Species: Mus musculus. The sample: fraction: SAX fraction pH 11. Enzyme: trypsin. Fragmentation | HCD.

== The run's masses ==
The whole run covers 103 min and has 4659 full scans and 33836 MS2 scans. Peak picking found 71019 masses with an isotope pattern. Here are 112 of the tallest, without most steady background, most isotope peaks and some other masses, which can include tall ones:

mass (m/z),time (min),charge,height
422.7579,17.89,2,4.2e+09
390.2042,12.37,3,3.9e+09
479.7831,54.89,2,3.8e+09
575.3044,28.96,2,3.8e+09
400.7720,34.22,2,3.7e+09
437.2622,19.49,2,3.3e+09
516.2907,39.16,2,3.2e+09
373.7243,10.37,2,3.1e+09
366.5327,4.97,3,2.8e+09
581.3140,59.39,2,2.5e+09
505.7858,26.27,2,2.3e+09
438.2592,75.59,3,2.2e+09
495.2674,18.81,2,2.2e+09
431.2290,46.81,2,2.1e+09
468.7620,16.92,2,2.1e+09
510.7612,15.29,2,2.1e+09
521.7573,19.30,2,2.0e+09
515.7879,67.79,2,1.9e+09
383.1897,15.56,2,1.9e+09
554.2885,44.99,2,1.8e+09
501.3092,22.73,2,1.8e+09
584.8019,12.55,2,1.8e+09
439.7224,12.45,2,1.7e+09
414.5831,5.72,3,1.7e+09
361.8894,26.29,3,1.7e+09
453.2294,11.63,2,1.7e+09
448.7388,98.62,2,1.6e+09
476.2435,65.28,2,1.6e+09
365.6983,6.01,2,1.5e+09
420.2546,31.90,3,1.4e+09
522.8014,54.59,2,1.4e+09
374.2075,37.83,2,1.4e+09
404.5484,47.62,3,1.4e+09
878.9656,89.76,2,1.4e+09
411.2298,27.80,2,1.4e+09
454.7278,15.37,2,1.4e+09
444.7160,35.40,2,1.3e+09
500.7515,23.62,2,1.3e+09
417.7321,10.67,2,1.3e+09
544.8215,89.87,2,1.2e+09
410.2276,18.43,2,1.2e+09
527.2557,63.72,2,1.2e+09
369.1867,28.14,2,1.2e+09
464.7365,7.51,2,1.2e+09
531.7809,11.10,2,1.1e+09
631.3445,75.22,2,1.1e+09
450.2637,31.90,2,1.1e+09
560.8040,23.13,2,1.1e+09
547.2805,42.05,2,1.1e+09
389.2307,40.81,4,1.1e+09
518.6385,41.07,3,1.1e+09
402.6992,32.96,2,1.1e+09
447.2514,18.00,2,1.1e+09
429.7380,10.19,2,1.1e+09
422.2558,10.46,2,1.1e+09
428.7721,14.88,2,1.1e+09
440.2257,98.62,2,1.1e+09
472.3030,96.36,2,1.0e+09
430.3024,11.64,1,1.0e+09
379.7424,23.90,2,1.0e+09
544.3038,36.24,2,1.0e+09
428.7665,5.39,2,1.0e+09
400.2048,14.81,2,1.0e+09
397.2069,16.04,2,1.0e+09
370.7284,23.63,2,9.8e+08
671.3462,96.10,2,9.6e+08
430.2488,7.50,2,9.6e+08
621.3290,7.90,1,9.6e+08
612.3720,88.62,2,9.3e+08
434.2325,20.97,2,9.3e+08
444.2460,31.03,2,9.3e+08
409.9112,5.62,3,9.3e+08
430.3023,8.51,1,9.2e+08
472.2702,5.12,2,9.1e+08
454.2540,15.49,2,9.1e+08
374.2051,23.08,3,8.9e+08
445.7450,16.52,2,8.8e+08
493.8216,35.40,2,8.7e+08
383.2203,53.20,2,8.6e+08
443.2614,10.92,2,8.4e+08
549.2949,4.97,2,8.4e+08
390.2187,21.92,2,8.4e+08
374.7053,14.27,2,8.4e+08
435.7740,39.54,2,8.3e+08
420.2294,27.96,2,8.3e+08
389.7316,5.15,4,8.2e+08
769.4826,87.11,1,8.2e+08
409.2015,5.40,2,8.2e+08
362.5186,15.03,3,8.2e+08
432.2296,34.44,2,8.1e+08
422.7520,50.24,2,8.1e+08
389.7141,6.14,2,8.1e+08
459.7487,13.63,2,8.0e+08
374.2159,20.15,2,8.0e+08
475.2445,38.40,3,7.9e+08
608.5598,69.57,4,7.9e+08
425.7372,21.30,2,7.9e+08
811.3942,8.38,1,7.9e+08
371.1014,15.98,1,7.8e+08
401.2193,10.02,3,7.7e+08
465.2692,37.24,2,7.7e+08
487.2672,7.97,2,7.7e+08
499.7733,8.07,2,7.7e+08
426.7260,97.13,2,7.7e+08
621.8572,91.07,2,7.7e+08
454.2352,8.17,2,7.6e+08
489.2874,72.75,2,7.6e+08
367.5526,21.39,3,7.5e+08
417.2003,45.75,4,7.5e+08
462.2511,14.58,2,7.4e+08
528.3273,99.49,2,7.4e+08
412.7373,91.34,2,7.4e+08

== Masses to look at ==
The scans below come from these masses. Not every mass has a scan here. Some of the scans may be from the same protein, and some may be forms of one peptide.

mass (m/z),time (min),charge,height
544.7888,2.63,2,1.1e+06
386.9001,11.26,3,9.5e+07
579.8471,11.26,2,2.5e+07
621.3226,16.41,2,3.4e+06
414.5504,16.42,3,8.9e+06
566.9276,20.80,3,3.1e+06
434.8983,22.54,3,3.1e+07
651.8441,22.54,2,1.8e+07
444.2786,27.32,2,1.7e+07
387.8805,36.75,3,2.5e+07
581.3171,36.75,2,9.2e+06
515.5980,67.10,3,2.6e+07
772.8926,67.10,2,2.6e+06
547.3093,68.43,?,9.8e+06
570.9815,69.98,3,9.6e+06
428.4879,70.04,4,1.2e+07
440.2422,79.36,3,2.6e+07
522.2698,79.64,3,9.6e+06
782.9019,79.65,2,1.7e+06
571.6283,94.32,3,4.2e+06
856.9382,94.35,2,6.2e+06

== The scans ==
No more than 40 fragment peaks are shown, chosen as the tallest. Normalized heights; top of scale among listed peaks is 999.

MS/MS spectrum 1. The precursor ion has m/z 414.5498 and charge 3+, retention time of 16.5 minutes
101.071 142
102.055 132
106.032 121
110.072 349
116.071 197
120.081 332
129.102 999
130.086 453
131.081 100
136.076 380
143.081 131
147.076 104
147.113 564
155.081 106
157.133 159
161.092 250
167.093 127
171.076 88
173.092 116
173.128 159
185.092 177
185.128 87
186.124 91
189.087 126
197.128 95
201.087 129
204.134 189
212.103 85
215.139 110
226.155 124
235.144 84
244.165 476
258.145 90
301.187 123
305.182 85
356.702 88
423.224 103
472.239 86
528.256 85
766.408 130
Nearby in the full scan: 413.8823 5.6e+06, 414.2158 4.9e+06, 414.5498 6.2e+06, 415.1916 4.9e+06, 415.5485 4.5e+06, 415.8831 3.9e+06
Likeliest peptide: TSSTVNTKFEK [90%]
Source protein: Sodium bicarbonate cotransporter 3 (Slc4a7, Q8BTY2)
Fragment assignments: immonium E = 102.06 | immonium F = 120.08 | y1-H2O = 129.10 | y1-NH3 = 130.09 | y1 = 147.11 | a2 = 161.09 | b2-H2O = 171.08 | b2 = 189.09 | y2-H2O = 258.15 | y3 = 423.22 | y6 = 766.41

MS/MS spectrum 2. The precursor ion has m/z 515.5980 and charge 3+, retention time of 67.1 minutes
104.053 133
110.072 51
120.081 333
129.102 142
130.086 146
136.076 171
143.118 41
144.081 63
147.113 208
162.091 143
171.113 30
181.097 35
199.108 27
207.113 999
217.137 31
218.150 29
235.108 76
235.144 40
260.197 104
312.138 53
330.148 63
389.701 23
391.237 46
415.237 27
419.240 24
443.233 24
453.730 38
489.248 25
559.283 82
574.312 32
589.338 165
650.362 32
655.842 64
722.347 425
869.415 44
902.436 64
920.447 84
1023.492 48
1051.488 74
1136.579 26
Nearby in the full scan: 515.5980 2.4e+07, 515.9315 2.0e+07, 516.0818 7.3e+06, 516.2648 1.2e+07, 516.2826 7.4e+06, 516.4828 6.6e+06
Likeliest peptide: SFYVRSTDPTMIK [99%]
Source protein: AP-3 complex subunit beta-1 (Ap3b1, Q9Z1T1)
Fragment assignments: immonium M = 104.05 | immonium F = 120.08 | y1-H2O = 129.10 | y1-NH3 = 130.09 | immonium Y = 136.08 | y1 = 147.11 | int. PT-CO = 171.11 | int. PT-H2O = 181.10 | int. PT = 199.11 | a2 = 207.11 | b2 = 235.11 | y2 = 260.20 | int. PTM-H2O = 312.14 | int. PTM = 330.15 | y3 = 391.24 | int. YVR = 419.24 | int. PTMI = 443.23 | y10^2 = 574.31 | y5 = 589.34 | y11^2 = 655.84

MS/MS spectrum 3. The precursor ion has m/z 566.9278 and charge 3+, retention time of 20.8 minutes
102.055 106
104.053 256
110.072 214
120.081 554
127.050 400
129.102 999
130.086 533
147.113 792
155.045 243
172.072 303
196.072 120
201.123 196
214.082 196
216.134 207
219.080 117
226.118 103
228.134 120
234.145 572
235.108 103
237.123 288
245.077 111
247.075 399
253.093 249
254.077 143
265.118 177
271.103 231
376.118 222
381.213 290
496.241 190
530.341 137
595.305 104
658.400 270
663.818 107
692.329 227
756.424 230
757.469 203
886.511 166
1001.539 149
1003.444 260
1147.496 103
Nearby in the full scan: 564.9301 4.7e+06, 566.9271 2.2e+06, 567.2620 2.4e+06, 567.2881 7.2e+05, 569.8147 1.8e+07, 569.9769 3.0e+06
Likeliest peptide: GNGSGGSRENSTVDFSK [99%]
Source protein: Sodium bicarbonate cotransporter 3 (Slc4a7, Q8BTY2)
Fragment assignments: immonium E = 102.06 | immonium F = 120.08 | y1-H2O = 129.10 | y1-NH3 = 130.09 | y1 = 147.11 | b2-NH3 = 155.05 | b2 = 172.07 | y2-H2O = 216.13 | y2 = 234.15 | y3 = 381.21 | y4 = 496.24 | y5 = 595.31 | y12^2 = 663.82 | y13^2 = 692.33

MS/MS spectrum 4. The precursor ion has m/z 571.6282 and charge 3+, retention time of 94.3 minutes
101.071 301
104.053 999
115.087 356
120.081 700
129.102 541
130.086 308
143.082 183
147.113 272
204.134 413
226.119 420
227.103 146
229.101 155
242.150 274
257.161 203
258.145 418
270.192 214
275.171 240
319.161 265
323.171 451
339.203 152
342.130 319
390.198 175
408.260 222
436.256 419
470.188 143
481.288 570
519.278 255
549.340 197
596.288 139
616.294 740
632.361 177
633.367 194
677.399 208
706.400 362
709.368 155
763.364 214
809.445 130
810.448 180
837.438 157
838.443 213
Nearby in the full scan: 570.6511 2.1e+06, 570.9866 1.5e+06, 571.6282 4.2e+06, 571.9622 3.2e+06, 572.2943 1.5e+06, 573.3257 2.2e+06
Likeliest peptide: AAMPPQIIQFPEDQK [99%]
Source protein: Myosin light chain kinase, smooth muscle (Mylk, Q6PDN3)
Fragment assignments: immonium Q = 101.07 | immonium M = 104.05 | a2 = 115.09 | immonium F = 120.08 | y1-H2O = 129.10 | y1-NH3 = 130.09 | b2 = 143.08 | y1 = 147.11 | int. PQ = 226.12 | int. PE = 227.10 | int. MP = 229.10 | int. QI = 242.15 | y2-H2O = 257.16 | y2-NH3 = 258.15 | y2 = 275.17 | int. PPQ = 323.17 | int. PQI = 339.20 | int. PED = 342.13 | y3 = 390.20 | int. PPQI = 436.26 | int. PEDQ = 470.19 | int. PPQII = 549.34 | b6 = 596.29 | y5 = 616.29 | int. PPQIIQ = 677.40 | b7 = 709.37 | y6 = 763.36

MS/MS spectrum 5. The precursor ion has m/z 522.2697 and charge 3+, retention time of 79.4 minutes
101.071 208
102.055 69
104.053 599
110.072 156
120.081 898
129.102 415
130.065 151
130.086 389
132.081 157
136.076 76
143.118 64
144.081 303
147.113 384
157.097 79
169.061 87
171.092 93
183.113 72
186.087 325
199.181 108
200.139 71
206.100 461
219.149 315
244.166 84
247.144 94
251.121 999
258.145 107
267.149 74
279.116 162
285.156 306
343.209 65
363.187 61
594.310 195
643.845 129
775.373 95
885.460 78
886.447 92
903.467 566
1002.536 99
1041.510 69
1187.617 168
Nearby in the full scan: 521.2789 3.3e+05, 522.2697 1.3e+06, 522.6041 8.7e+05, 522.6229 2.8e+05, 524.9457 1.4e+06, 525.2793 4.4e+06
Likeliest peptide: MFVGQVPRTWSEK [99%]
Source protein: CUGBP Elav-like family member 1 (Celf1, P28659)
Fragment assignments: immonium Q = 101.07 | immonium E = 102.06 | immonium M = 104.05 | immonium F = 120.08 | y1-H2O = 129.10 | y1-NH3 = 130.09 | y1 = 147.11 | int. VG = 157.10 | int. GQ = 186.09 | int. FV-CO = 219.15 | int. FV = 247.14 | a2 = 251.12 | y2-H2O = 258.15 | b2 = 279.12 | int. VGQ = 285.16 | y3 = 363.19 | y10^2 = 594.31 | y11^2 = 643.85 | y7-H2O = 885.46 | y7-NH3 = 886.45 | y7 = 903.47 | y8 = 1002.54 | y10 = 1187.62

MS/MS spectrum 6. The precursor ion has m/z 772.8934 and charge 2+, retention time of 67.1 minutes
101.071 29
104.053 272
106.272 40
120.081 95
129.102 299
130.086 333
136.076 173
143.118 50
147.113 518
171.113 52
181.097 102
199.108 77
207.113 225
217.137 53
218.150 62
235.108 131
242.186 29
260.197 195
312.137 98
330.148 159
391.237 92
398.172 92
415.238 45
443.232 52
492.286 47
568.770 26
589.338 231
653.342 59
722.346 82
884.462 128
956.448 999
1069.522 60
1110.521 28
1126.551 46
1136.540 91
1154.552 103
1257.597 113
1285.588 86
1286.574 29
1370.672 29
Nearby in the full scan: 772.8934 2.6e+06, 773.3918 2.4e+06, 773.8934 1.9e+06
Same neutral mass as scan 2, in a different charge state and at about the same time. The peaks in common include that scan's b2, y1, y2, y3 and y5.
Likeliest peptide: SFYVRSTDPTMIK [99%]
Source protein: AP-3 complex subunit beta-1 (Ap3b1, Q9Z1T1)
Fragment assignments: immonium M = 104.05 | immonium F = 120.08 | y1-H2O = 129.10 | y1-NH3 = 130.09 | immonium Y = 136.08 | y1 = 147.11 | int. PT-CO = 171.11 | int. PT-H2O = 181.10 | int. PT = 199.11 | a2 = 207.11 | b2 = 235.11 | y2-H2O = 242.19 | y2 = 260.20 | int. PTM-H2O = 312.14 | int. PTM = 330.15 | y3 = 391.24 | b3 = 398.17 | int. PTMI = 443.23 | y4 = 492.29 | b10-H2O^2 = 568.77 | y5 = 589.34 | b5 = 653.34 | b8 = 956.45 | a10 = 1126.55 | b10-H2O = 1136.54 | b10 = 1154.55 | a11 = 1257.60 | b11 = 1285.59

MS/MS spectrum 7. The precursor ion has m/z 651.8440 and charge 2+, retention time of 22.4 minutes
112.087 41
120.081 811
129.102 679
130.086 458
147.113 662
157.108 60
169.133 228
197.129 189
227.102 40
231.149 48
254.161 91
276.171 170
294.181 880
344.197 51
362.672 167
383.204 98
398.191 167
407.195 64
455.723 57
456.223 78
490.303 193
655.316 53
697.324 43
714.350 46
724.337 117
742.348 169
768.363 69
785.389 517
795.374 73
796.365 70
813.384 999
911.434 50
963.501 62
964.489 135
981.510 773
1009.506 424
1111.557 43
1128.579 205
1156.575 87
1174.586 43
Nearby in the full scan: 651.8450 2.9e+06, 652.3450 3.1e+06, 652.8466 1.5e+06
Likeliest peptide: RPESQGSAPVFK [99%]
Source protein: Myosin light chain kinase, smooth muscle (Mylk, Q6PDN3)
Fragment assignments: immonium R-NH3 = 112.09 | immonium F = 120.08 | y1-H2O = 129.10 | y1-NH3 = 130.09 | y1 = 147.11 | int. PV-CO = 169.13 | int. PV = 197.13 | int. PE = 227.10 | b2 = 254.16 | y2-H2O = 276.17 | y2 = 294.18 | y7-H2O^2 = 344.20 | b7-H2O^2 = 362.67 | b3 = 383.20 | b8-H2O^2 = 398.19 | b8^2 = 407.20 | b9^2 = 455.72 | y4 = 490.30 | b6 = 655.32 | a7 = 714.35 | b7-H2O = 724.34 | b7 = 742.35 | a8 = 785.39 | b8-H2O = 795.37 | b8-NH3 = 796.37 | b8 = 813.38 | a10 = 981.51 | b10 = 1009.51 | a11 = 1128.58 | b11 = 1156.58

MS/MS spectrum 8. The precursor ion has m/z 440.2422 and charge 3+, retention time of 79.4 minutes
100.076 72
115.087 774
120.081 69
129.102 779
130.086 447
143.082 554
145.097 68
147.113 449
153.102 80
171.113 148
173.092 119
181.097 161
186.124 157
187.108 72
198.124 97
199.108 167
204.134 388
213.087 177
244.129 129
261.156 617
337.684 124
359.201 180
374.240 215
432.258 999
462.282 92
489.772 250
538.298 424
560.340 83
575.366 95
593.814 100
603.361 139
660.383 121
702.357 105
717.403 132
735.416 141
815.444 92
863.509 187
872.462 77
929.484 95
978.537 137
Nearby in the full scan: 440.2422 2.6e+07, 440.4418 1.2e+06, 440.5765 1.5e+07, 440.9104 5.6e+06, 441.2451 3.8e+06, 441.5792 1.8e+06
Likeliest peptide: AATPDFRSVLGGK [99%]
Source protein: Myosin light chain kinase, smooth muscle (Mylk, Q6PDN3)
Fragment assignments: a2 = 115.09 | immonium F = 120.08 | y1-H2O = 129.10 | y1-NH3 = 130.09 | b2 = 143.08 | int. AT-CO = 145.10 | y1 = 147.11 | int. LG = 171.11 | int. AT = 173.09 | int. TP-H2O = 181.10 | y2-H2O = 186.12 | y2-NH3 = 187.11 | int. TP = 199.11 | y2 = 204.13 | int. PD = 213.09 | b3 = 244.13 | y3 = 261.16 | y10^3 = 359.20 | y4 = 374.24 | y8^2 = 432.26 | y9^2 = 489.77 | y10^2 = 538.30 | y6 = 560.34 | int. PDFRSV = 702.36 | y8 = 863.51 | y9 = 978.54

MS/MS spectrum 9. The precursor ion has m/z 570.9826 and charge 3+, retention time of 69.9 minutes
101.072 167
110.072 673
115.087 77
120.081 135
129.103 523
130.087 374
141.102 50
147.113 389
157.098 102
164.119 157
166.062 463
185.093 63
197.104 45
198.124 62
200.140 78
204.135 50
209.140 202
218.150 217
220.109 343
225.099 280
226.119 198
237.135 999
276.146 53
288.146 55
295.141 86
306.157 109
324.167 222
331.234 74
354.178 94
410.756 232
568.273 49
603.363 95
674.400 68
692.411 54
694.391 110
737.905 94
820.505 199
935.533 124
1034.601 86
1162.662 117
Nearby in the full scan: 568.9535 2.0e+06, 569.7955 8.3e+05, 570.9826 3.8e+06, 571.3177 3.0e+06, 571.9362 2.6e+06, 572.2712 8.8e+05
Likeliest peptide: VHSPQQVDFRSVLAK [99%]
Source protein: Myosin light chain kinase, smooth muscle (Mylk, Q6PDN3)
Fragment assignments: immonium Q = 101.07 | immonium H = 110.07 | immonium F = 120.08 | y1-H2O = 129.10 | y1-NH3 = 130.09 | y1 = 147.11 | int. SP-CO = 157.10 | int. SP = 185.09 | int. HS-CO = 197.10 | int. PQ-CO = 198.12 | y2-H2O = 200.14 | a2 = 209.14 | y2 = 218.15 | int. HS = 225.10 | int. PQ = 226.12 | b2 = 237.14 | b3-H2O = 306.16 | b3 = 324.17 | y3 = 331.23 | int. PQQ = 354.18 | y7^2 = 410.76 | int. PQQVD = 568.27 | y12^2 = 694.39 | y13^2 = 737.91 | y7 = 820.51 | y8 = 935.53 | y9 = 1034.60 | y10 = 1162.66

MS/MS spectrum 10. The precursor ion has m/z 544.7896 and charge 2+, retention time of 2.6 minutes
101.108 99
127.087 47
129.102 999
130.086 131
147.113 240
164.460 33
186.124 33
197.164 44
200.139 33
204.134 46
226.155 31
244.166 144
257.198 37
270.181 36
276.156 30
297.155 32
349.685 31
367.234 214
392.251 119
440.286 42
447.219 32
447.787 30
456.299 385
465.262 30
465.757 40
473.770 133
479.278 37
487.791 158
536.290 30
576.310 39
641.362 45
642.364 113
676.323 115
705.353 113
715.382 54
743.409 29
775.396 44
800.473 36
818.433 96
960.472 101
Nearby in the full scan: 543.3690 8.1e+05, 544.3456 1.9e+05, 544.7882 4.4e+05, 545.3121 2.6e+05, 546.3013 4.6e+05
Likeliest peptide: KGQVGATGNEK [99%]
Source protein: Myosin light chain kinase, smooth muscle (Mylk, Q6PDN3)
Fragment assignments: a1 = 101.11 | y1-H2O = 129.10 | y1-NH3 = 130.09 | y1 = 147.11 | b2 = 186.12 | y2 = 276.16 | b3-NH3 = 297.16 | y4 = 447.22 | b7 = 642.36 | y7 = 676.32 | y8 = 775.40 | y10 = 960.47

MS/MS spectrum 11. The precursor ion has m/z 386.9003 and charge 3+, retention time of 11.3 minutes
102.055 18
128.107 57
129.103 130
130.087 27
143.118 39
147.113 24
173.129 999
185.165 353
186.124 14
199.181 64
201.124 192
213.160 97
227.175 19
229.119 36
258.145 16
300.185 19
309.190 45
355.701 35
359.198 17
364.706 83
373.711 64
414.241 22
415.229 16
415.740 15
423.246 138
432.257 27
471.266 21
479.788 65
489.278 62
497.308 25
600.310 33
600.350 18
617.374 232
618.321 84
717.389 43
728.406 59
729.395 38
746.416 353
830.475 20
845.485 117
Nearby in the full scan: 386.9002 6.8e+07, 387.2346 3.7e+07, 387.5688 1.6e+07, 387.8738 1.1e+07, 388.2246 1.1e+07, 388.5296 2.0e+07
Likeliest peptide: SLIVEGKREK [99%]
Source protein: Protein DEK (Dek, Q7TNV0)
Fragment assignments: immonium E = 102.06 | y1-H2O = 129.10 | y1-NH3 = 130.09 | y1 = 147.11 | a2 = 173.13 | int. IV-CO = 185.17 | int. GK = 186.12 | int. LI-CO = 199.18 | b2 = 201.12 | int. IV = 213.16 | int. LI = 227.18 | int. VE = 229.12 | y2-H2O = 258.15 | y5-H2O^2 = 300.19 | y5^2 = 309.19 | y6-H2O^2 = 364.71 | y6^2 = 373.71 | y3-NH3 = 415.23 | y7^2 = 423.25 | y3 = 432.26 | int. EGKR = 471.27 | y8^2 = 479.79 | y5-NH3 = 600.35 | y5 = 617.37 | y6-H2O = 728.41 | y6-NH3 = 729.40 | y6 = 746.42 | y7 = 845.49

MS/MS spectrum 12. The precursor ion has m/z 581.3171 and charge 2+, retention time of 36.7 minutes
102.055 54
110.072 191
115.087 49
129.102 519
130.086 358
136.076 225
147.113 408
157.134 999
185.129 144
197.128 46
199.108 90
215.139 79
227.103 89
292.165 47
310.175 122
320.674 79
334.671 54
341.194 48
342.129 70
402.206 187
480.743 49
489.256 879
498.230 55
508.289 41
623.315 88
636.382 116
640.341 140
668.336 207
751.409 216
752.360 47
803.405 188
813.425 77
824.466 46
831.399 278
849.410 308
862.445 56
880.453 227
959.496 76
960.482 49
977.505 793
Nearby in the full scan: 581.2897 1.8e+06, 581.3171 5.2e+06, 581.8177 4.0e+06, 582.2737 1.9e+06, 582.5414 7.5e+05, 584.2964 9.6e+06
Likeliest peptide: ALPEDRGLYK [99%]
Source protein: Myosin light chain kinase, smooth muscle (Mylk, Q6PDN3)
Fragment assignments: immonium E = 102.06 | y1-H2O = 129.10 | y1-NH3 = 130.09 | immonium Y = 136.08 | y1 = 147.11 | a2 = 157.13 | b2 = 185.13 | int. PE-CO = 199.11 | int. PE = 227.10 | y2-H2O = 292.17 | y2 = 310.18 | int. PED = 342.13 | y8-NH3^2 = 480.74 | y8^2 = 489.26 | int. PEDR = 498.23 | y5 = 636.38 | int. PEDRGL = 668.34 | y6 = 751.41 | y7-H2O = 862.45 | y7 = 880.45 | y8-H2O = 959.50 | y8-NH3 = 960.48 | y8 = 977.51

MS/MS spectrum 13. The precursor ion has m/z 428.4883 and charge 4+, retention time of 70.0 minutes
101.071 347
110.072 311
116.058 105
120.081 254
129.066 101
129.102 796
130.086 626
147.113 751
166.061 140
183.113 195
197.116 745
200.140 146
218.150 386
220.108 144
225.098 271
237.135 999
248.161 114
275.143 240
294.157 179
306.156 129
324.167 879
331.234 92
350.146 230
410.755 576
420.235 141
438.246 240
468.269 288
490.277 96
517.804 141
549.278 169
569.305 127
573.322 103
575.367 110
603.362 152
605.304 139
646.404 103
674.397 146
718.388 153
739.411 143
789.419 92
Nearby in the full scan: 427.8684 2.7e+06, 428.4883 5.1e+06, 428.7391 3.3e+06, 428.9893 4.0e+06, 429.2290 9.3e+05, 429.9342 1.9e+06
The same neutral mass as scan 9, in a different charge state and at about the same time. Shared peaks include that scan's b2, b3, y1, y2, y3 and y7^2.
Likeliest peptide: VHSPQQVDFRSVLAK [99%]
Source protein: Myosin light chain kinase, smooth muscle (Mylk, Q6PDN3)
Fragment assignments: immonium Q = 101.07 | immonium H = 110.07 | immonium F = 120.08 | y1-H2O = 129.10 | y1-NH3 = 130.09 | y1 = 147.11 | y2-H2O = 200.14 | y2 = 218.15 | int. HS = 225.10 | b2 = 237.14 | b5^2 = 275.14 | b3-H2O = 306.16 | b3 = 324.17 | y3 = 331.23 | y7^2 = 410.76 | y8^2 = 468.27 | int. FRSV = 490.28 | y9^2 = 517.80 | b5 = 549.28 | y10-NH3^2 = 573.32

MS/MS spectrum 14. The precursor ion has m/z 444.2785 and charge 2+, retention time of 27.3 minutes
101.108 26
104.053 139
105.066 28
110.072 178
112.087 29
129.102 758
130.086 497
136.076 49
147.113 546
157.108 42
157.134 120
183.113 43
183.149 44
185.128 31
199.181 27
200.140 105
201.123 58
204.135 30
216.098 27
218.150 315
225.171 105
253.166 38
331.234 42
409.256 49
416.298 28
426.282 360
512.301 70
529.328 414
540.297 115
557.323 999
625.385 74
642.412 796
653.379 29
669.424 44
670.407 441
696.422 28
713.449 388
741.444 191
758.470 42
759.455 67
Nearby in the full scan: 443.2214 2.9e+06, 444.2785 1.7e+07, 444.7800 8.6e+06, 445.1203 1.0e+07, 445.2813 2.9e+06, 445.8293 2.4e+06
Likeliest peptide: RIVGMIAK [99%]
Source protein: AP-3 complex subunit beta-1 (Ap3b1, Q9Z1T1)
Fragment assignments: immonium K = 101.11 | immonium M = 104.05 | immonium R-NH3 = 112.09 | y1-H2O = 129.10 | y1-NH3 = 130.09 | y1 = 147.11 | int. IA-CO = 157.13 | int. IA = 185.13 | y2-H2O = 200.14 | y2-NH3 = 201.12 | y2 = 218.15 | b2-NH3 = 253.17 | y3 = 331.23 | b4-NH3 = 409.26 | b4 = 426.28 | a5 = 529.33 | b5-NH3 = 540.30 | b5 = 557.32 | a6 = 642.41 | b6-NH3 = 653.38 | b6 = 670.41 | a7 = 713.45 | b7 = 741.44

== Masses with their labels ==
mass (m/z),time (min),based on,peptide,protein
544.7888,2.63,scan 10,KGQVGATGNEK,Mylk
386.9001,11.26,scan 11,SLIVEGKREK,Dek
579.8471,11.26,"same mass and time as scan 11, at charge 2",SLIVEGKREK,Dek
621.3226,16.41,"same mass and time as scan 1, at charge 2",TSSTVNTKFEK,Slc4a7
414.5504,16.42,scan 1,TSSTVNTKFEK,Slc4a7
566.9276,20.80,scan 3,GNGSGGSRENSTVDFSK,Slc4a7
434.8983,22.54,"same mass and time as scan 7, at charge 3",RPESQGSAPVFK,Mylk
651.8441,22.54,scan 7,RPESQGSAPVFK,Mylk
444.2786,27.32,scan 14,RIVGMIAK,Ap3b1
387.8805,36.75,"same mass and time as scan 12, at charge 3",ALPEDRGLYK,Mylk
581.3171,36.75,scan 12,ALPEDRGLYK,Mylk
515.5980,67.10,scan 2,SFYVRSTDPTMIK,Ap3b1
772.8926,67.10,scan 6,SFYVRSTDPTMIK,Ap3b1
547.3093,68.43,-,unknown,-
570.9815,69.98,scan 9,VHSPQQVDFRSVLAK,Mylk
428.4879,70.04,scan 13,VHSPQQVDFRSVLAK,Mylk
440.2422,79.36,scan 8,AATPDFRSVLGGK,Mylk
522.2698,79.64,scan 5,MFVGQVPRTWSEK,Celf1
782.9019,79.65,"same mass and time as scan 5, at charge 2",MFVGQVPRTWSEK,Celf1
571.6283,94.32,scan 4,AAMPPQIIQFPEDQK,Mylk
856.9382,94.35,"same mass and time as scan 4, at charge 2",AAMPPQIIQFPEDQK,Mylk

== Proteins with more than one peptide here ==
- Scans 1 and 3: 2 peptides of Sodium bicarbonate cotransporter 3 (Slc4a7, Q8BTY2). These scans cover residues 29-39 and 265-281 of its 1034 residues.
- Scans 2, 6 and 14: 2 peptides of AP-3 complex subunit beta-1 (Ap3b1, Q9Z1T1). These scans cover residues 65-72 and 375-387 of its 1105 residues.
- Scans 4, 7, 8, 9, 10, 12 and 13: 6 peptides of Myosin light chain kinase, smooth muscle (Mylk, Q6PDN3). These scans cover residues 933-947, 963-975, 1101-1123, 1182-1191 and 1256-1270 of its 1941 residues.